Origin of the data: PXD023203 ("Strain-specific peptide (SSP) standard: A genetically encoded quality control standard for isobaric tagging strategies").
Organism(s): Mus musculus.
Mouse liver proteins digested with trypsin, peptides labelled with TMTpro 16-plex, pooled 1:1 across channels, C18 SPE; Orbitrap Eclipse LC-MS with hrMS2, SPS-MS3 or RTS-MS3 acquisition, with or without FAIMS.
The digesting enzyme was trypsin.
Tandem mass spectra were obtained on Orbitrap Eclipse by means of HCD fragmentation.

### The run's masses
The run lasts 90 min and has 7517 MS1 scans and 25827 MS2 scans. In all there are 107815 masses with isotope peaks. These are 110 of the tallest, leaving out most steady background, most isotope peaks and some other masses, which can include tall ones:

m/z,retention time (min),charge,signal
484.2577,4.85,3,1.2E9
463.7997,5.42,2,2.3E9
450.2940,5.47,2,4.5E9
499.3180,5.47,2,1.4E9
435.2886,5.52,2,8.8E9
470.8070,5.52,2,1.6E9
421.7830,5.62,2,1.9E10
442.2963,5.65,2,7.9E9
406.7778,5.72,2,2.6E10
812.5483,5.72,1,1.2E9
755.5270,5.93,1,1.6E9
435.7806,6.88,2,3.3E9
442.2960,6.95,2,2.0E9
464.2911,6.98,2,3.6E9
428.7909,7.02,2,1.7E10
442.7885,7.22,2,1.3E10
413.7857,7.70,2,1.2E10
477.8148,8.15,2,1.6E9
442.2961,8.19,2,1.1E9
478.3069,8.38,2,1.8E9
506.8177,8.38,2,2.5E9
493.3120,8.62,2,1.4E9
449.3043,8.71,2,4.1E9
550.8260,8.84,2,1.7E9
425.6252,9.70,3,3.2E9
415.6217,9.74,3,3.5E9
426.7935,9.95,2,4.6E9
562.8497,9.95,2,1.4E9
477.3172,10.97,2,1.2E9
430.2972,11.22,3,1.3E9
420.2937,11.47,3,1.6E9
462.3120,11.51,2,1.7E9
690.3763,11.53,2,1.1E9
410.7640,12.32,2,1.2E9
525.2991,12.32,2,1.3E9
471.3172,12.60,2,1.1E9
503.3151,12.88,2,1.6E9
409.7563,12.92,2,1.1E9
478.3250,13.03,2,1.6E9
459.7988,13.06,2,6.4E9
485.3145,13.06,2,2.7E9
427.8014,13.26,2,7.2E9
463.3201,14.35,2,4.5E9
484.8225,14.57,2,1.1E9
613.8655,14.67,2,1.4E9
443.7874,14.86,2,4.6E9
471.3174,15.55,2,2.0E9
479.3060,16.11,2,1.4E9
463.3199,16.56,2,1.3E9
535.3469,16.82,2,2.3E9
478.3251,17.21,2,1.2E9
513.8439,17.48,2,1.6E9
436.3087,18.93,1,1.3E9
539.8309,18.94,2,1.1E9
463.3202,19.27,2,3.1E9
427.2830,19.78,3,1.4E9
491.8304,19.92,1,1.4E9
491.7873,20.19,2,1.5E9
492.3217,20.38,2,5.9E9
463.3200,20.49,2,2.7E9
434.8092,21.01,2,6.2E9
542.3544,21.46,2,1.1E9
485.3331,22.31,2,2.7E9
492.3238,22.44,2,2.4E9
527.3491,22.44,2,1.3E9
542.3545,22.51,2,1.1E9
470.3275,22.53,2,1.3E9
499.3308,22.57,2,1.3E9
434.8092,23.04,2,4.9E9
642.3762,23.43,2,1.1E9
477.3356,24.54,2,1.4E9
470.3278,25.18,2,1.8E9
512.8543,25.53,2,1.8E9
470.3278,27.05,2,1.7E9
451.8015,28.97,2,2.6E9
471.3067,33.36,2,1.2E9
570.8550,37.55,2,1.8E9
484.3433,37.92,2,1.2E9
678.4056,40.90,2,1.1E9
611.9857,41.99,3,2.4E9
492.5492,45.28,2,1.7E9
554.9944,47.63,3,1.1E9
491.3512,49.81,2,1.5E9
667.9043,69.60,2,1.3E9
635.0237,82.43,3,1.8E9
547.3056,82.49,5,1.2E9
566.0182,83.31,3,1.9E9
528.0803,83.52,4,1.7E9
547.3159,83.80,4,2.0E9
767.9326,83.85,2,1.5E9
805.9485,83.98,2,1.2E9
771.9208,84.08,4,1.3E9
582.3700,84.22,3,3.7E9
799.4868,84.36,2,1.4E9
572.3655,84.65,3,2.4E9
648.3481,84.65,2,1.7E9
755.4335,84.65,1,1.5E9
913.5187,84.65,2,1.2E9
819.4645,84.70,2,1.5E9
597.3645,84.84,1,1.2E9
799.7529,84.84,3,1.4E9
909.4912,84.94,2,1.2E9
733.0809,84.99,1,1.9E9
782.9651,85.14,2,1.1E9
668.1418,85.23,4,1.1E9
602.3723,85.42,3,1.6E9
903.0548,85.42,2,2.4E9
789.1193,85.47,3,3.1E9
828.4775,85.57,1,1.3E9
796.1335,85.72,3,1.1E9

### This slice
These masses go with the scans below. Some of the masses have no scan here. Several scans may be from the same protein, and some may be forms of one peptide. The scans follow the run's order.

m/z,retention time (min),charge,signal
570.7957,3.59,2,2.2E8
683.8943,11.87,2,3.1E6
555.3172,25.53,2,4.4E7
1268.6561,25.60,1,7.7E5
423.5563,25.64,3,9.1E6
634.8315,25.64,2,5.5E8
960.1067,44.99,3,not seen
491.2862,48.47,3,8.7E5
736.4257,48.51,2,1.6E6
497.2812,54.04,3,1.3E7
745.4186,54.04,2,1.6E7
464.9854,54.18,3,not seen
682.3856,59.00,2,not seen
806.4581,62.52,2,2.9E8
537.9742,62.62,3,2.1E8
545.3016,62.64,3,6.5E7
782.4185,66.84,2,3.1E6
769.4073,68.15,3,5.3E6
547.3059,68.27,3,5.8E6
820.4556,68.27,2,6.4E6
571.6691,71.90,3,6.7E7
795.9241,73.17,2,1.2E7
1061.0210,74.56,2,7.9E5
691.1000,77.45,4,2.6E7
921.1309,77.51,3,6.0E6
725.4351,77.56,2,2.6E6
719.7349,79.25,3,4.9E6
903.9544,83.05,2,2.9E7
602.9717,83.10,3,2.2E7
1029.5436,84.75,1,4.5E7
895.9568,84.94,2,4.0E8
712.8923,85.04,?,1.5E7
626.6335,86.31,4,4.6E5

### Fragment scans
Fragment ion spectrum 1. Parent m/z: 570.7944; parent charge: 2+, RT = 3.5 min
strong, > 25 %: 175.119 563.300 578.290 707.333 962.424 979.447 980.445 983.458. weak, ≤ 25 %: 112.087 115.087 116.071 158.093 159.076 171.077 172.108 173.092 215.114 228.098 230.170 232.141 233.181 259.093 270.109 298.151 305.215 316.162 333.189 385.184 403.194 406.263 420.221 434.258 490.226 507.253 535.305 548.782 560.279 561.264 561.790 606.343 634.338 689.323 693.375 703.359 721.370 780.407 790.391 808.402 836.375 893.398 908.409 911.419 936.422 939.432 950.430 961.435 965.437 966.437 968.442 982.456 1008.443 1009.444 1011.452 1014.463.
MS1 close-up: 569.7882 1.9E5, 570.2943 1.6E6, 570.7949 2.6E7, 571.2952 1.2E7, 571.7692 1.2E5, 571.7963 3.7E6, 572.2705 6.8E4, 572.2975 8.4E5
Peptide: (+304.21)-EEASSTGR [0.99]
Source protein: Major urinary protein 11 (Mup11, P04938) (or a close relative)
Peak identities: y6 (578.29) | y7 (707.33) | y1 (175.12) | b2 (563.30) | y1-NH3 (158.09) | b3 (634.34) | b1 (434.26) | b4 (721.37) | y2-NH3 (215.11) | y3-NH3 (316.16) | y2 (232.14) | y3 (333.19) | y4 (420.22) | b5-H2O (790.39) | y5 (507.25) | b5 (808.40) | b4-H2O (703.36) | p-H2O^2+ (561.79) | y7-H2O (689.32) | y4-NH3 (403.19) | immonium R-NH3 (112.09) | y6-H2O (560.28) | a1 (406.26) | a2 (535.31) | a4 (693.38) | y5-NH3 (490.23) | y6-NH3 (561.26) | a5 (780.41) | internal AS (159.08) | cleaved tag (305.22) | a3 (606.34)

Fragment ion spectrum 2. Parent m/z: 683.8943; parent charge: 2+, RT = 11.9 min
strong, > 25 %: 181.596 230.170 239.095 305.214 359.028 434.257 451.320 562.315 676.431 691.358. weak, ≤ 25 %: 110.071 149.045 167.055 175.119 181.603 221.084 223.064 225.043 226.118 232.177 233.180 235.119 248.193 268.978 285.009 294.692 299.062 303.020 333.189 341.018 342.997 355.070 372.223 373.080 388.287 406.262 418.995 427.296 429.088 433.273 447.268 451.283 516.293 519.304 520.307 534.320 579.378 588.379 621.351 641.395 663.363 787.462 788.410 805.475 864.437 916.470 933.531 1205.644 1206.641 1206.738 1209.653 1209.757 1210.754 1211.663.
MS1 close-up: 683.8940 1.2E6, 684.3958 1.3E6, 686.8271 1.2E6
Peptide: (+304.21)-SSDPPQK(+304.21) [0.65]
Source protein: InaD-like protein (Patj, Q63ZW7), if the peptide is right
Peak identities: y3 (676.43) | y1 (451.32) | b4 (691.36) | cleaved tag (305.21) | a4 (663.36) | y2 (579.38) | a2 (451.28) | b6 (916.47) | b5 (788.41)

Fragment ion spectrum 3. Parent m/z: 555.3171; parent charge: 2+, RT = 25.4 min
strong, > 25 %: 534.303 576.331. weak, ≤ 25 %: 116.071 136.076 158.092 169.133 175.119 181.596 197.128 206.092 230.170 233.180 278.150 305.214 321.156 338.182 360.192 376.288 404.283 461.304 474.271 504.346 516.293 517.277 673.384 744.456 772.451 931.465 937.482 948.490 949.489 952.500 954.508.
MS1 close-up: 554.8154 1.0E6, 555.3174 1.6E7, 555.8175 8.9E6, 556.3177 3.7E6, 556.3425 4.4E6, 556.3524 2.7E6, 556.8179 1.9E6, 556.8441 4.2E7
Peptide: (+304.21)-VGDPVYR [0.99]
Source protein: Mitochondrial amidoxime reducing component 2 (Mtarc2, Q922Q1)
Peak identities: y4 (534.30) | b3 (576.33) | y1 (175.12) | y2-NH3 (321.16) | y4-NH3 (517.28) | internal PV-CO (169.13) | internal PV (197.13) | b1 (404.28) | immonium Y (136.08) | b5 (772.45) | y1-NH3 (158.09) | y2 (338.18) | cleaved tag (305.21) | internal PVY (360.19) | a1 (376.29) | b4 (673.38) | b2 (461.30) | y4-H2O (516.29) | a5 (744.46)

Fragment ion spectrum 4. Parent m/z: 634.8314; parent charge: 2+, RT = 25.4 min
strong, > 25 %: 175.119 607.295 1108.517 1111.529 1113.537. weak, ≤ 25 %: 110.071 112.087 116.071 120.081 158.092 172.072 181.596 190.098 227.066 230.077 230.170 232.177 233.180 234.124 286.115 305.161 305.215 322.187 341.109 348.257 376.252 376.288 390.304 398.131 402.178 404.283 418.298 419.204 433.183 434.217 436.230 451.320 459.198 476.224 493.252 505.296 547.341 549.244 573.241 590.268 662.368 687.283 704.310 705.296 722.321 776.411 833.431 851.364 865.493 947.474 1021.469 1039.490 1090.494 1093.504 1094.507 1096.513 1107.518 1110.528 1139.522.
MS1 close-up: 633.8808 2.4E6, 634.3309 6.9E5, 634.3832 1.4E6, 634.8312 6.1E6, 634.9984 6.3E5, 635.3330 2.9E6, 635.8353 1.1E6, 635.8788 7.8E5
Peptide: (+304.21)-IEDNGNFR [0.99]
Source protein: Major urinary protein 11 (Mup11, P04938) (or a close relative)
Peak identities: y5 (607.30) | y1 (175.12) | y5-NH3 (590.27) | y6 (722.32) | immonium F (120.08) | b1 (418.30) | cleaved tag (305.22) | b3 (662.37) | y1-NH3 (158.09) | y3-NH3 (419.20) | y4 (493.25) | y2-NH3 (305.16) | a1 (390.30) | y2 (322.19) | y7 (851.36) | b2 (547.34) | b5 (833.43) | b6 (947.47) | y6-NH3 (705.30) | b4 (776.41) | internal NG (172.07) | y4-NH3 (476.22) | y3 (436.23) | internal NGNF (433.18) | internal NGN (286.12) | immonium R-NH3 (112.09) | internal DN (230.08) | y6-H2O (704.31)

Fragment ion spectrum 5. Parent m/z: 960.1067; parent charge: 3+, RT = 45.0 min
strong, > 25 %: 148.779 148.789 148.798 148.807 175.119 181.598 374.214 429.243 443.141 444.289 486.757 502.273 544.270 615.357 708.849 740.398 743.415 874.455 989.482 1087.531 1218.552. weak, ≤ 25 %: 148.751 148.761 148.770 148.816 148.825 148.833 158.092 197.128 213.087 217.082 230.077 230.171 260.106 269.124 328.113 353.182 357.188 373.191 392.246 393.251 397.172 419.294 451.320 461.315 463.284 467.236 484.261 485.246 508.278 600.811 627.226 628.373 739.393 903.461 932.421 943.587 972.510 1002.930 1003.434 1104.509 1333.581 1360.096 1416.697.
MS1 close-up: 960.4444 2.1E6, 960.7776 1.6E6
Peptide: (+304.21)-RPSPDDDLTDEDNDDMQLQAQR [0.99]
Source protein: E3 ubiquitin-protein ligase NEDD4 (Nedd4, P46935)
Peak identities: b7^2+ (544.27) | y7 (874.46) | b5^2+ (429.24) | b6^2+ (486.76) | b10^2+ (708.85) | y1 (175.12) | y5 (615.36) | y8 (989.48) | y6 (743.42) | y4 (502.27) | b7 (1087.53) | y3 (374.21) | internal PDDD (443.14) | y10 (1218.55) | b15^2+ M+1 (1003.43) | y9 (1104.51) | internal PDD (328.11) | y4-NH3 (485.25) | internal TD (217.08) | b1 (461.32) | internal PSPD (397.17) | y11 (1333.58) | b3-NH3 (628.37) | internal DN (230.08) | y3-NH3 (357.19) | b15^2+ (1002.93) | internal MQ (260.11) | internal PSPDDD (627.23) | internal PD (213.09) | y1-NH3 (158.09) | b8^2+ (600.81) | b6 (972.51) | b10 (1416.70) | internal MQL (373.19) | y4-H2O (484.26)

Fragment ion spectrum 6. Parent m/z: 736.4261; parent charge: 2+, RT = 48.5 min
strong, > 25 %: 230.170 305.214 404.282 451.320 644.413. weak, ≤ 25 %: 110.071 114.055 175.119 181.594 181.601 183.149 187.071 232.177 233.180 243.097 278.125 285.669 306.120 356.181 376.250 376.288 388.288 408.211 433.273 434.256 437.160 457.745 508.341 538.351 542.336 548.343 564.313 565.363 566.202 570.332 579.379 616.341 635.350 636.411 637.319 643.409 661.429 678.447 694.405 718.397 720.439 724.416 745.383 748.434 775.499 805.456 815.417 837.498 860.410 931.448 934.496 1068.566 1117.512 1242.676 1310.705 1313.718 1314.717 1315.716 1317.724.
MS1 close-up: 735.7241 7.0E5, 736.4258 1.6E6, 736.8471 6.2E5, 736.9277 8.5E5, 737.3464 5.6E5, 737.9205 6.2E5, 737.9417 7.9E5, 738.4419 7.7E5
Peptide: (+304.21)-VC(+57.02)ALGESK(+304.21) [0.99]
Source protein: WD repeat-containing protein 1 (Wdr1, O88342)
Peak identities: cleaved tag (305.21) | y1 (451.32) | b1 (404.28) | y4 (724.42) | b4 (748.43) | b3 (635.35) | y2 (538.35) | a1 (376.29) | b2 (564.31) | b6 (934.50) | y5 (837.50) | y7 (1068.57) | a4 (720.44) | b5 (805.46)

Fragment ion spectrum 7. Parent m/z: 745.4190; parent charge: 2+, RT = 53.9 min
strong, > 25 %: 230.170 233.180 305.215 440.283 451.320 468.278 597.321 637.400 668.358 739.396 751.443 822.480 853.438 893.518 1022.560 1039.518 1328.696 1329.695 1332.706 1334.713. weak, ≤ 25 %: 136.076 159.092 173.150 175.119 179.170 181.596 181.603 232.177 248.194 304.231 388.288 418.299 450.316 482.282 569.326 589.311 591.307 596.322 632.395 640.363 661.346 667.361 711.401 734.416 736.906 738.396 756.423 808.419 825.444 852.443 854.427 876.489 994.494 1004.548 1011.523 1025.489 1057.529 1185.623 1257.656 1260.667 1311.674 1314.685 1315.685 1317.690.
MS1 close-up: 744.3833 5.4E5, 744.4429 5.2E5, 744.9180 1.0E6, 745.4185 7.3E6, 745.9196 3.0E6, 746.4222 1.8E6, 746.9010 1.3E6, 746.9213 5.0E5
Peptide: (+304.21)-YEAANWK(+304.21) [0.99]
Source protein: Proteasome subunit alpha type-6 (Psma6, Q9QUM9)
Peak identities: b5 (853.44) | b2 (597.32) | y1 (451.32) | b3 (668.36) | b1 (468.28) | b4 (739.40) | y2 (637.40) | cleaved tag (305.22) | y3 (751.44) | a1 (440.28) | y4 (822.48) | y5 (893.52) | b6 (1039.52) | y6 (1022.56) | a2 (569.33) | a6 (1011.52) | a3 (640.36) | a5 (825.44) | a4 (711.40) | p-NH3^2+ (736.91) | y3-NH3 (734.42) | immonium W (159.09) | y6-H2O (1004.55) | immonium Y (136.08) | y5-NH3 (876.49)

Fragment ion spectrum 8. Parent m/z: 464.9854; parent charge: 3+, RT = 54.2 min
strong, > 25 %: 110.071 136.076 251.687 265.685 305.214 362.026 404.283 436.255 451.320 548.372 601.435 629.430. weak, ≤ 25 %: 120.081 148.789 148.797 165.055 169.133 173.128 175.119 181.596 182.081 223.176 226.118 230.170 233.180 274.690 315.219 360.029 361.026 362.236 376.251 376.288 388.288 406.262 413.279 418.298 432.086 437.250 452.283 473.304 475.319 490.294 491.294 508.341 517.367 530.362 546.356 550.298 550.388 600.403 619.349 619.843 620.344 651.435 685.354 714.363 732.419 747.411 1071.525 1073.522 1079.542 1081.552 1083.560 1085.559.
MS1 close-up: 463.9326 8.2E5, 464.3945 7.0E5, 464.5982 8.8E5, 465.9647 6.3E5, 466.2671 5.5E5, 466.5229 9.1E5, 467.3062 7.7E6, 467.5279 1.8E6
Peptide: no peptide assigned

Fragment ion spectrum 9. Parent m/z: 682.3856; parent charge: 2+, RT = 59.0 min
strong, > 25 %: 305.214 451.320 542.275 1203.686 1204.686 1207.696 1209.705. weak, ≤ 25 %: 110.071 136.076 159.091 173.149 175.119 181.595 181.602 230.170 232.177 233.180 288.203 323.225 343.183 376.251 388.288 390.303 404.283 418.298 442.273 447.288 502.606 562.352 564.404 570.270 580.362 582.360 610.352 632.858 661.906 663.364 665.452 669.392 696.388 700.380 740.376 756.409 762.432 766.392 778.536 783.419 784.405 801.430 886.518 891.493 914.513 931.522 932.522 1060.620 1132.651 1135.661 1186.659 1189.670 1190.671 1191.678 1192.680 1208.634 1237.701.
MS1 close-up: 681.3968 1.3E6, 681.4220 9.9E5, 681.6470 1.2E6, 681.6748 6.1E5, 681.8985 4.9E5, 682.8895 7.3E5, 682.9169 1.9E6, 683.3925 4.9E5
Peptide: (+304.21)-ETQVQWLR [0.70]
Source protein: Ethanolamine kinase 2 (Etnk2, A7MCT6), if the peptide is right
Peak identities: cleaved tag (305.21) | y1 (175.12) | b3 (663.36) | y2 (288.20) | immonium W (159.09) | b4 (762.43)

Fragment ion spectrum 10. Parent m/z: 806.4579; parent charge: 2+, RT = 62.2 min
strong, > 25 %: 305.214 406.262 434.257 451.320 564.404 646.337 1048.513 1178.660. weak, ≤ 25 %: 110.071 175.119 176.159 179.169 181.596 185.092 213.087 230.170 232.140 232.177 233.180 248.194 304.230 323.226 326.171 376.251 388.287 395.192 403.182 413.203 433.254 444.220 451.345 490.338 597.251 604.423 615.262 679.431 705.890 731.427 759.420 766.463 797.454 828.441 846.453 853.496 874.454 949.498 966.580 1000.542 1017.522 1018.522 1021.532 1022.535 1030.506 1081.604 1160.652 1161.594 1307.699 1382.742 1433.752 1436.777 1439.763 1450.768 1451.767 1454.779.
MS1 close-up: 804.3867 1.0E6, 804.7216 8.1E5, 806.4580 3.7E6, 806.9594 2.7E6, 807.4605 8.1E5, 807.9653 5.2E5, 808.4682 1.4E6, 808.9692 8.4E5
Peptide: (+304.21)-EPDLSSDIK(+304.21) [0.99]
Source protein: Major urinary protein 11 (Mup11, P04938) (or a close relative)
Peak identities: b1 (434.26) | b3 (646.34) | y1 (451.32) | y2 (564.40) | y8 (1178.66) | a1 (406.26) | b7 (1048.51) | cleaved tag (305.21) | y5 (853.50) | y6 (966.58) | internal PDLSSD (615.26) | y4 (766.46) | b4 (759.42) | internal PD (213.09) | y3 (679.43) | b5 (846.45) | internal PDL (326.17) | b8 (1161.59) | y7 (1081.60) | internal DLSS (403.18) | y8-H2O (1160.65) | internal PDLS (413.20) | p-H2O^2+ (797.45) | internal PD-CO (185.09) | b7-H2O (1030.51) | b5-H2O (828.44) | a4 (731.43)

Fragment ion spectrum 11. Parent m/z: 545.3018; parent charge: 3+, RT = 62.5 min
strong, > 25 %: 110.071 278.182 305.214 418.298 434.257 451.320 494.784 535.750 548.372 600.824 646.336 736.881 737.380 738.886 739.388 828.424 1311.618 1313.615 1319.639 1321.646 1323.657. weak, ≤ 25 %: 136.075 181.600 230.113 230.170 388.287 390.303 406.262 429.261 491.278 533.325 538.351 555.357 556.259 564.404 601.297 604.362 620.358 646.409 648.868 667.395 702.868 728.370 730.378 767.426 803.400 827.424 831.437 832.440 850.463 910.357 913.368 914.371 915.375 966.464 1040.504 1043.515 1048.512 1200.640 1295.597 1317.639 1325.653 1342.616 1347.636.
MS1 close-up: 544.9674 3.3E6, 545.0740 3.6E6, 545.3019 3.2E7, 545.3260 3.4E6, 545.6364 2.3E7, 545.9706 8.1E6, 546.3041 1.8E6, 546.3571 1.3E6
Against scan 10, the neutral mass is about 21.98 Da heavier. Shared peaks include scan 10's b1, b3, y1 and y2. Moved by the same mass: that scan's y8 to 1200.64.
Peptide: (+304.21)-EPDLSSDIK(+304.21) with a sodium ion in place of a proton (+21.982 Da); the site is not settled [0.90]
Source protein: Major urinary protein 11 (Mup11, P04938) (or a close relative)
Peak identities: y6^2+ (494.78) | b1 (434.26) | b3 (646.34) | y8^2+ (600.82) | y1 (451.32) | cleaved tag (305.21) | y2 (564.40) | y8 (1200.64) | a1 (406.26)

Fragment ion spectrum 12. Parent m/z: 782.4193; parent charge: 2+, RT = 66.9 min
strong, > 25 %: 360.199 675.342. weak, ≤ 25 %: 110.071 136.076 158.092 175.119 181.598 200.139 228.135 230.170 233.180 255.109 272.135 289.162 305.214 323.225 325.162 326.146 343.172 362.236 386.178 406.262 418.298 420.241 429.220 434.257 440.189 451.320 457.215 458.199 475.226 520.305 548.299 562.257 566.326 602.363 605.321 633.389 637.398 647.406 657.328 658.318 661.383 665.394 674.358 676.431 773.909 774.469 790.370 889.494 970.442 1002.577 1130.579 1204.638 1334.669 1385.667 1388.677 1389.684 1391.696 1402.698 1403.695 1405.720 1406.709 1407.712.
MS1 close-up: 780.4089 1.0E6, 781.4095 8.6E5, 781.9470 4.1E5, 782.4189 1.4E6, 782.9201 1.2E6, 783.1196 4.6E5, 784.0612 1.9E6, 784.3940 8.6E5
Peptide: (+304.21)-ENIIDLSN(+0.98)ANR [0.99]
Source protein: Major urinary protein 11 (Mup11, P04938) (or a close relative)
Peak identities: y3 (360.20) | y6 (675.34) | y1 (175.12) | b5 (889.49) | y4 (475.23) | b2 (548.30) | b3 (661.38) | b1 (434.26) | cleaved tag (305.21) | y2-NH3 (272.14) | y3-NH3 (343.17) | a3 (633.39) | y4-H2O (457.22) | y10 (1130.58) | y1-NH3 (158.09) | y4-NH3 (458.20) | b4 (774.47) | y2 (289.16) | a1 (406.26) | y7 (790.37) | b8 (1204.64) | y5 (562.26) | a2 (520.31) | y6-NH3 (658.32) | b6 (1002.58) | internal NI-CO (200.14) | internal NI (228.14) | p-NH3^2+ (773.91) | y6-H2O (657.33)

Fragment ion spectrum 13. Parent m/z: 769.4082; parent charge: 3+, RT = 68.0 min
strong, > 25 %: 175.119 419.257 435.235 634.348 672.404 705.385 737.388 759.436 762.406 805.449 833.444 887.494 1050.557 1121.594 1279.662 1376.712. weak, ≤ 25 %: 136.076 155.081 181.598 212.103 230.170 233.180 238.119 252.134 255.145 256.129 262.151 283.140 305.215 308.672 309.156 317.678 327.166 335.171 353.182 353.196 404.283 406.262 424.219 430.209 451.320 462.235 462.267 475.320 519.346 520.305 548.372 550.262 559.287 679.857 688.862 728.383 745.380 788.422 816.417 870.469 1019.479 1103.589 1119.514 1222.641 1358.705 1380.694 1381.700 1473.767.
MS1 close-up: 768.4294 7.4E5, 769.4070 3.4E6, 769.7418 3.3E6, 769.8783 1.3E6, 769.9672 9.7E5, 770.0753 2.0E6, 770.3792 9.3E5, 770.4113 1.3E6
Peptide: (+304.21)-NTNAGAPPGTAYQSPLSLSR [0.99]
Source protein: 2-oxoglutarate dehydrogenase complex component E1 (Ogdh, Q60597)
Peak identities: b5 (762.41) | b6 (833.44) | y14^2+ (737.39) | y13 (1376.71) | y7 (759.44) | y9 (1050.56) | a6 (805.45) | y8 (887.49) | b3 (634.35) | y6 (672.40) | y10 (1121.59) | y1 (175.12) | b1 (419.26) | y12 (1279.66) | b4 (705.39) | b2 (520.31) | y13^2+ (688.86) | cleaved tag (305.22) | y14 (1473.77) | immonium Y (136.08) | y4 (462.27) | internal PGT (256.13) | internal PGTA (327.17) | internal PPGT (353.18) | internal PG (155.08) | y8-NH3 (870.47) | y14-H2O^2+ (728.38) | y11 (1222.64) | y13-H2O (1358.71) | internal PPG (252.13) | b5-NH3 (745.38) | internal PGT-H2O (238.12) | internal PPGTA (424.22) | y2 (262.15) | y10-H2O (1103.59) | y13-H2O^2+ (679.86) | b6-NH3 (816.42)

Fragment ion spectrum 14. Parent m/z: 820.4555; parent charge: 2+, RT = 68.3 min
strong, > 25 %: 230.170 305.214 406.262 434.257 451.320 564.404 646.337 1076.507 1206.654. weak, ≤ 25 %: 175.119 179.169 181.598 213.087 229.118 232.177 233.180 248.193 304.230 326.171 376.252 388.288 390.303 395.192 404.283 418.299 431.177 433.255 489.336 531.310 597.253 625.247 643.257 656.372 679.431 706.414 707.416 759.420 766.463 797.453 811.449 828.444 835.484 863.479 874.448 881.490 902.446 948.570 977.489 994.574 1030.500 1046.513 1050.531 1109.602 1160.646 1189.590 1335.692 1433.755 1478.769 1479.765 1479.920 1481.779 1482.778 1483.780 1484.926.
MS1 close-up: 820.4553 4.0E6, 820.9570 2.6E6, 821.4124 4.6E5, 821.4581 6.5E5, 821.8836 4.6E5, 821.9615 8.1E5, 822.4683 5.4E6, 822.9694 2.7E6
Relative to scan 10, the neutral mass is about 28.00 Da heavier. Recurring here: that scan's b1, b3, b4, y1, y2, y3 and y4. Shifted by that mass: scan 10's b5 to 874.45, b7 to 1076.51, b8 to 1189.59, y5 to 881.49, y6 to 994.57.
Peptide: (+304.21)-EPDLS(+27.99)SDIK(+304.21) [0.90]
Source protein: Major urinary protein 11 (Mup11, P04938) (or a close relative)
Peak identities: b1 (434.26) | y1 (451.32) | y2 (564.40) | y8 (1206.65) | a1 (406.26) | b7 (1076.51) | cleaved tag (305.21) | b3 (646.34) | internal PDLS(+27.99)SD (643.26) | y6 (994.57) | internal PD (213.09) | y5 (881.49) | b8 (1189.59) | b4 (759.42) | y3 (679.43) | y4 (766.46) | internal PDL (326.17) | y5-H2O (863.48) | y7 (1109.60) | b2 (531.31) | b5 (874.45) | p-H2O^2+ (811.45) | internal DLS(+27.99)S (431.18) | internal DL (229.12)

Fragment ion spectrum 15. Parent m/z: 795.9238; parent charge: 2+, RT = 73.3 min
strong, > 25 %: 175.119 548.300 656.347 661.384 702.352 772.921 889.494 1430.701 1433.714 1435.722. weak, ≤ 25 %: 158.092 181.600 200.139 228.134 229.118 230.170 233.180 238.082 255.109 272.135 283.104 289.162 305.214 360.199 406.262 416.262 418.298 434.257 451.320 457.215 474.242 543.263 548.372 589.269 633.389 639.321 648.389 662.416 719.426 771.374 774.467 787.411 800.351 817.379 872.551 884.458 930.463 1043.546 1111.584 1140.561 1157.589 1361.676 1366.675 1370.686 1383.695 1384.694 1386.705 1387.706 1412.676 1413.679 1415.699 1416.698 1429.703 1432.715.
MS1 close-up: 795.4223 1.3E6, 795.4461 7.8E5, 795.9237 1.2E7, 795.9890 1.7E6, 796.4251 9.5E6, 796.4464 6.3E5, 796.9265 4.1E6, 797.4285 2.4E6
Against scan 12, the neutral mass is about 27.01 Da heavier. The peaks in common include that scan's b1, b2, b3, b4, b5, y1, y2 and y3. Moved by the same mass: that scan's y5 to 589.27, y6 to 702.35, y7 to 817.38, y10 to 1157.59.
Peptide: (+304.21)-ENIIDLS(+27.99)NANR [0.90]
Source protein: Major urinary protein 11 (Mup11, P04938) (or a close relative)
Peak identities: y6 (702.35) | b3 (661.38) | b2 (548.30) | y1 (175.12) | b5 (889.49) | b1 (434.26) | y10 (1157.59) | y2-NH3 (272.14) | a3 (633.39) | cleaved tag (305.21) | b4 (774.47) | y8 (930.46) | y7 (817.38) | y4-NH3 (457.22) | y3 (360.20) | y1-NH3 (158.09) | y4 (474.24) | internal NI-CO (200.14) | y9 (1043.55) | y2 (289.16) | a1 (406.26) | internal NI (228.13) | internal ID (229.12) | y10-NH3 (1140.56) | p-NH3^2+ (787.41) | y5 (589.27) | y7-NH3 (800.35)

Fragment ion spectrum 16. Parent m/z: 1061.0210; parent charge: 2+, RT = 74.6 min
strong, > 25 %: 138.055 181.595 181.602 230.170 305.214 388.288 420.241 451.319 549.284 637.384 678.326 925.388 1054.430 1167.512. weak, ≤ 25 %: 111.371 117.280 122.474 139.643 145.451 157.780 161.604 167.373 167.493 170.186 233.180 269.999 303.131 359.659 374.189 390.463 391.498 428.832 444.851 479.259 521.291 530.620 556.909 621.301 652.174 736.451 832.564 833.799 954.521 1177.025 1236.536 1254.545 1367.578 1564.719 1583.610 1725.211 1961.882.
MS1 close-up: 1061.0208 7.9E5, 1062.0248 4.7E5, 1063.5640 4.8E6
Peptide: (+304.21)-DEEC(+57.02)SELSMVADK(+304.21) [0.99]
Source protein: Major urinary protein 11 (Mup11, P04938) (or a close relative)
Peak identities: y1 (451.32) | b1 (420.24) | b2 (549.28) | b6 (1054.43) | cleaved tag (305.21) | b5 (925.39) | b3 (678.33) | y3 (637.38) | b7 (1167.51) | b8-H2O (1236.54) | b8 (1254.55) | a2 (521.29) | b9-H2O (1367.58) | y6 (954.52) | y4 (736.45)

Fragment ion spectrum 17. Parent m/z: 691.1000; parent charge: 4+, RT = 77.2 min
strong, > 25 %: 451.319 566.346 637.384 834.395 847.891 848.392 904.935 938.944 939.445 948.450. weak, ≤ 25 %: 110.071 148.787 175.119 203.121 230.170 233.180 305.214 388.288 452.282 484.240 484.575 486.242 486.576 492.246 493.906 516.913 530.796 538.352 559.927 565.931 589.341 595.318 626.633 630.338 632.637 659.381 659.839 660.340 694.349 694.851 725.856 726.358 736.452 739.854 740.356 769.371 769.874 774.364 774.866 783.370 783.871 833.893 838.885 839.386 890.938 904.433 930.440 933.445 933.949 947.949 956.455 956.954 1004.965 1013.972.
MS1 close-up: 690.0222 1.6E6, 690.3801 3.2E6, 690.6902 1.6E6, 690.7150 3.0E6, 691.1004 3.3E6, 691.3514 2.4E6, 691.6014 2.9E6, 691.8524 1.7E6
Compared with scan 16, the neutral mass is about 640.34 Da heavier. Recurring here: that scan's y1, y3 and y4.
Peptide: (+304.21)-FHTVRDEEC(+57.02)SELSMVADK(+304.21) [0.99]
Source protein: Major urinary protein 11 (Mup11, P04938) (or a close relative)
Peak identities: b11^2+ M+1 (848.39) | y3 (637.38) | y1 (451.32) | y2 (566.35) | b11^2+ (847.89) | b13-H2O^2+ (938.94) | b12^2+ M+1 (904.94) | b10^2+ M+1 (783.87) | b10-H2O^2+ M+1 (774.87) | b9^2+ M+1 (740.36) | y4 (736.45) | b13^2+ (947.95) | b12^2+ (904.43) | cleaved tag (305.21) | b8^2+ M+1 (660.34) | b10^2+ (783.37) | b9^2+ (739.85) | b8^2+ (659.84) | b1 (452.28) | b10-H2O^2+ (774.36) | b11-H2O^2+ (838.89) | b14-NH3^2+ (1004.97) | immonium H (110.07) | b6^2+ (530.80) | b7^2+ (595.32) | b2 (589.34)

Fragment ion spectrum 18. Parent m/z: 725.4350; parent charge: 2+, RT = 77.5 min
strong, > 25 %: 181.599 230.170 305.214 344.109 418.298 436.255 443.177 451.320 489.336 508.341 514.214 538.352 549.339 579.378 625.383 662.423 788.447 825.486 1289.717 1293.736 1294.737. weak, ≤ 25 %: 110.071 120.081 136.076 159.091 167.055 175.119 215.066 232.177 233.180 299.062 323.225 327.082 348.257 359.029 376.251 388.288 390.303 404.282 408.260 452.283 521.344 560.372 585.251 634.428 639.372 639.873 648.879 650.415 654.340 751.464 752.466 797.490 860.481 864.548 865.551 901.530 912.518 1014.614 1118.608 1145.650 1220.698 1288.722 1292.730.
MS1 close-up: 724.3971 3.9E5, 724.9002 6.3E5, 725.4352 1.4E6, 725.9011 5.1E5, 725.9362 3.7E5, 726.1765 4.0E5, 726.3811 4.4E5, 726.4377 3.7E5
Peptide: (+304.21)-MLIYSSK(+304.21) [0.95] or (+304.21)-MLLYSSK(+304.21) [0.05]
These differ only by I and L, which have the same mass.
Source protein: Golgi reassembly-stacking protein 2 (Gorasp2, Q99JX3) (or a close relative)
Peak identities for the leading candidate: b1 (436.26) | b2 (549.34) | y1 (451.32) | cleaved tag (305.21) | b3 (662.42) | y4 (788.45) | y3 (625.38) | y2 (538.35) | b4 (825.49) | a1 (408.26) | y5 (901.53) | a2 (521.34) | y6 (1014.61) | b5 (912.52) | a3 (634.43) | immonium Y (136.08) | a4 (797.49)

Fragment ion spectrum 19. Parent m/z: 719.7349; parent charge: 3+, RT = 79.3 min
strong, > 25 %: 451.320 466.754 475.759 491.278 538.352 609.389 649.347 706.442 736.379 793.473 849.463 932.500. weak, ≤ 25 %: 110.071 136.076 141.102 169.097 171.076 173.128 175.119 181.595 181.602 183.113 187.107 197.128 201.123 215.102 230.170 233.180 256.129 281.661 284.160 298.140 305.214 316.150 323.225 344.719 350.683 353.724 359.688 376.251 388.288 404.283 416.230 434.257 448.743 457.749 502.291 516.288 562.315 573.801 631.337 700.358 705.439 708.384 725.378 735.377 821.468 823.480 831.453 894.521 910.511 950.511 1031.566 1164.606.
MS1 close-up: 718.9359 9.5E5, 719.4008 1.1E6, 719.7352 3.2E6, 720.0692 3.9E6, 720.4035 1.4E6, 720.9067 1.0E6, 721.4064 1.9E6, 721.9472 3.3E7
Peptide: (+304.21)-ADASSLTVDVTSPASK(+304.21) [0.99]
Source protein: Golgi reassembly-stacking protein 2 (Gorasp2, Q99JX3)
Peak identities: y4 (706.44) | b5 (736.38) | y2 (538.35) | b7-H2O (932.50) | y1 (451.32) | b4 (649.35) | b6 (849.46) | y3 (609.39) | b2 (491.28) | y5 (793.47) | b9 (1164.61) | b3 (562.32) | b7 (950.51) | internal TVD (316.15) | y6 (894.52) | b6-H2O (831.45) | y4^2+ (353.72) | internal SL-CO (173.13) | b4-H2O (631.34) | cleaved tag (305.21) | b1 (376.25) | internal SL (201.12) | internal PA-CO (141.10) | internal PA (169.10) | internal VD-CO (187.11) | internal TVD-H2O (298.14) | a6 (821.47) | a5 (708.38) | internal SPA (256.13) | internal VD (215.10) | y4-H2O^2+ (344.72) | b8-H2O (1031.57) | internal SL-H2O (183.11)

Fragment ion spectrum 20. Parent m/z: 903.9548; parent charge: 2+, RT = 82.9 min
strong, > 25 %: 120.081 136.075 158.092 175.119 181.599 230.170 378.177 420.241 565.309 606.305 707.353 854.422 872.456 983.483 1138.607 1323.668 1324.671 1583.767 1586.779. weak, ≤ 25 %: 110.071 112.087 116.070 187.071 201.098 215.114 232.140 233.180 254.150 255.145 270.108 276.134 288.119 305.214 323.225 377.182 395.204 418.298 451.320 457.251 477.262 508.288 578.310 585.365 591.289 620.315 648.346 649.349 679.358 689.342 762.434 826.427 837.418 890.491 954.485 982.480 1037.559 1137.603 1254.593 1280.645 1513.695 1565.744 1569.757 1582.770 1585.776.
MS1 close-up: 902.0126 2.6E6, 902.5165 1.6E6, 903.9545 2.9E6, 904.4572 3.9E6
Peptide: (+304.21)-DGETFQLM(+15.99)GLYGR [0.99]
Source protein: Major urinary protein 11 (Mup11, P04938) (or a close relative)
Peak identities: y1 (175.12) | immonium Y (136.08) | y5 (565.31) | b1 (420.24) | immonium F (120.08) | b4 (707.35) | b3 (606.31) | y3-NH3 (378.18) | y1-NH3 (158.09) | b6 M+1 (983.48) | y12-CH4SO (1323.67) | b5 (854.42) | cleaved tag (305.21) | b6 (982.48) | y3 (395.20) | y2-NH3 (215.11) | b4-H2O (689.34) | internal GET (288.12) | y2 (232.14) | y6-CH4SO (648.35) | internal GET-H2O (270.11) | a5 (826.43) | b2 (477.26) | y10-CH4SO (1137.60) | immonium R-NH3 (112.09) | y4 (508.29) | a4 (679.36) | a6 (954.49) | internal TFQ (377.18) | a3 (578.31)

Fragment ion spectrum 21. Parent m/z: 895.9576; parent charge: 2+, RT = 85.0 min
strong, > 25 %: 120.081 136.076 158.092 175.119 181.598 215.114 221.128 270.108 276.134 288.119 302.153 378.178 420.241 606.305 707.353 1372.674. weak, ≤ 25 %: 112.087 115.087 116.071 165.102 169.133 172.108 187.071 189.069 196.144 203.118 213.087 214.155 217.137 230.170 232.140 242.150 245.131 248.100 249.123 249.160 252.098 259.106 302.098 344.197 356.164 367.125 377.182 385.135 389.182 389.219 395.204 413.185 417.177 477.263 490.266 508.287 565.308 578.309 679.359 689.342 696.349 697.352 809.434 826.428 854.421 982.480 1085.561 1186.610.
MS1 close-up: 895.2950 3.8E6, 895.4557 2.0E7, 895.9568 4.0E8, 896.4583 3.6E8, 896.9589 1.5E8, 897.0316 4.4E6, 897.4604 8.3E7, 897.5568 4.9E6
Relative to scan 20, the neutral mass is about 15.99 Da lighter. Shared peaks include scan 20's b4, b5, b6, y1, y2, y3, y4 and y5.
Peptide: (+304.21)-DGETFQLMGLYGR [0.99]
Source protein: Major urinary protein 11 (Mup11, P04938) (or a close relative)
Peak identities: immonium F (120.08) | immonium Y (136.08) | y1 (175.12) | internal FQ (276.13) | internal LMG (302.15) | y1-NH3 (158.09) | b3 (606.31) | b4 (707.35) | internal TF-CO (221.13) | y2-NH3 (215.11) | internal GET (288.12) | y3-NH3 (378.18) | internal GET-H2O (270.11) | b1 (420.24) | y2 (232.14) | internal GE (187.07) | b4-H2O (689.34) | internal TF (249.12) | internal TFQ (377.18) | y5 (565.31) | immonium R-NH3 (112.09) | internal QL-CO (214.16) | y3 (395.20) | b5 (854.42) | a3 (578.31) | internal QL (242.15) | internal MG (189.07) | b6 (982.48) | internal FQL (389.22) | internal LM (245.13) | internal LM-CO (217.14) | y6 (696.35) | y7 (809.43) | a4 (679.36) | internal TFQL (490.27) | b2 (477.26) | a5 (826.43) | y4 (508.29)

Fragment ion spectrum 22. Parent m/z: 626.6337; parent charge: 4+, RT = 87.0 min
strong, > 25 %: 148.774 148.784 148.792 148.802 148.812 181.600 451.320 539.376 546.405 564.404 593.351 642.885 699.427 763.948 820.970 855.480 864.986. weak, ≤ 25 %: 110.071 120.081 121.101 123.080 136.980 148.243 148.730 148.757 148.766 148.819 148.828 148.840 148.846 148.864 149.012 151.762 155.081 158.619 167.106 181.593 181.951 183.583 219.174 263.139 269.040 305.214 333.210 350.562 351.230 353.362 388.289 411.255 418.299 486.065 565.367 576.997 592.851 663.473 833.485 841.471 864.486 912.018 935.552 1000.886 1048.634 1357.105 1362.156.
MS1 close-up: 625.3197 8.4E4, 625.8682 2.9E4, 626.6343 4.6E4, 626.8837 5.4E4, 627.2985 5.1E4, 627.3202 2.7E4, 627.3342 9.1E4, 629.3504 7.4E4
Peptide: (+304.21)-LFLEQIHVLENSLVLK(+304.21) [0.99]
Source protein: Major urinary protein 11 (Mup11, P04938) (or a close relative)
Peak identities: y1 (451.32) | y2 (564.40) | b7^2+ (593.35) | b12-H2O^2+ (855.48) | b10^2+ (763.95) | b8^2+ (642.89) | b11^2+ (820.97) | b12^2+ M+1 (864.99) | b9^2+ (699.43) | y3 (663.47) | immonium F (120.08) | b6 (1048.63) | b12^2+ (864.49) | b2 (565.37) | b1 (418.30) | b13-H2O^2+ (912.02) | b5 (935.55) | cleaved tag (305.21) | immonium H (110.07)

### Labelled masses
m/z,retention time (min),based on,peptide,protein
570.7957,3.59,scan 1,(+304.21)-EEASSTGR,Mup11 (or a close relative)
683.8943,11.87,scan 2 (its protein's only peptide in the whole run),(+304.21)-SSDPPQK(+304.21) (uncertain),"Patj, if the peptide is right (rests on one peptide)"
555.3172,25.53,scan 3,(+304.21)-VGDPVYR,Mtarc2
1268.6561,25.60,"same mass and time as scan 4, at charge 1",(+304.21)-IEDNGNFR,Mup11 (or a close relative)
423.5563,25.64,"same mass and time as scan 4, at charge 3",(+304.21)-IEDNGNFR,Mup11 (or a close relative)
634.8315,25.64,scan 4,(+304.21)-IEDNGNFR,Mup11 (or a close relative)
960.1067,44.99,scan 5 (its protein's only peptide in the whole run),(+304.21)-RPSPDDDLTDEDNDDMQLQAQR,Nedd4 (rests on one peptide)
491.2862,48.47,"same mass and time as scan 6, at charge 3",(+304.21)-VC(+57.02)ALGESK(+304.21),Wdr1
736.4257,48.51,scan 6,(+304.21)-VC(+57.02)ALGESK(+304.21),Wdr1
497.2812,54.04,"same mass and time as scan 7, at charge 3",(+304.21)-YEAANWK(+304.21),Psma6
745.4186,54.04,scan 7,(+304.21)-YEAANWK(+304.21),Psma6
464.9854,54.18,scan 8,unlabelled,-
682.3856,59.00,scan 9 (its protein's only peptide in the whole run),(+304.21)-ETQVQWLR (uncertain),"Etnk2, if the peptide is right (rests on one peptide)"
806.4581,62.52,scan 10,(+304.21)-EPDLSSDIK(+304.21),Mup11 (or a close relative)
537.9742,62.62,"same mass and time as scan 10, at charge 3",(+304.21)-EPDLSSDIK(+304.21),Mup11 (or a close relative)
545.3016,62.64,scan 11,"(+304.21)-EPDLSSDIK(+304.21) plus a sodium ion in place of a proton (+21.982 Da), site not determined",Mup11 (or a close relative)
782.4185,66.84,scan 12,(+304.21)-ENIIDLSN(+0.98)ANR,Mup11 (or a close relative)
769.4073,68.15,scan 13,(+304.21)-NTNAGAPPGTAYQSPLSLSR,Ogdh
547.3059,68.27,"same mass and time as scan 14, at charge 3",(+304.21)-EPDLS(+27.99)SDIK(+304.21),Mup11 (or a close relative)
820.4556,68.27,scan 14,(+304.21)-EPDLS(+27.99)SDIK(+304.21),Mup11 (or a close relative)
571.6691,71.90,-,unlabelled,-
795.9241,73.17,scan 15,(+304.21)-ENIIDLS(+27.99)NANR,Mup11 (or a close relative)
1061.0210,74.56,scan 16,(+304.21)-DEEC(+57.02)SELSMVADK(+304.21),Mup11 (or a close relative)
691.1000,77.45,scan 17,(+304.21)-FHTVRDEEC(+57.02)SELSMVADK(+304.21),Mup11 (or a close relative)
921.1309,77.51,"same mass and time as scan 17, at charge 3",(+304.21)-FHTVRDEEC(+57.02)SELSMVADK(+304.21),Mup11 (or a close relative)
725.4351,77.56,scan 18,(+304.21)-MLIYSSK(+304.21),Gorasp2 (or a close relative)
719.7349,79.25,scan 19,(+304.21)-ADASSLTVDVTSPASK(+304.21),Gorasp2
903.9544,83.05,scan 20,(+304.21)-DGETFQLM(+15.99)GLYGR,Mup11 (or a close relative)
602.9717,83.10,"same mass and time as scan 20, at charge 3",(+304.21)-DGETFQLM(+15.99)GLYGR,Mup11 (or a close relative)
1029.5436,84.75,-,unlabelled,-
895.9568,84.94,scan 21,(+304.21)-DGETFQLMGLYGR,Mup11 (or a close relative)
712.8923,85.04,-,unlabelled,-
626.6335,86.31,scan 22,(+304.21)-LFLEQIHVLENSLVLK(+304.21),Mup11 (or a close relative)

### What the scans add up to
- Scans 1, 4, 10, 11, 12, 14, 15, 16, 17, 20, 21 and 22: 8 peptides of Major urinary protein 11 (Mup11, P04938). These scans cover residues 20-27, 51-92, 129-150 and 165-175 of its 181 residues. Each could also come from a close relative.
- Scans 18 and 19: 2 peptides of Golgi reassembly-stacking protein 2 (Gorasp2, Q99JX3). These scans cover residues 69-75 and 407-422 of its 451 residues. 1 of the peptides could also come from a close relative.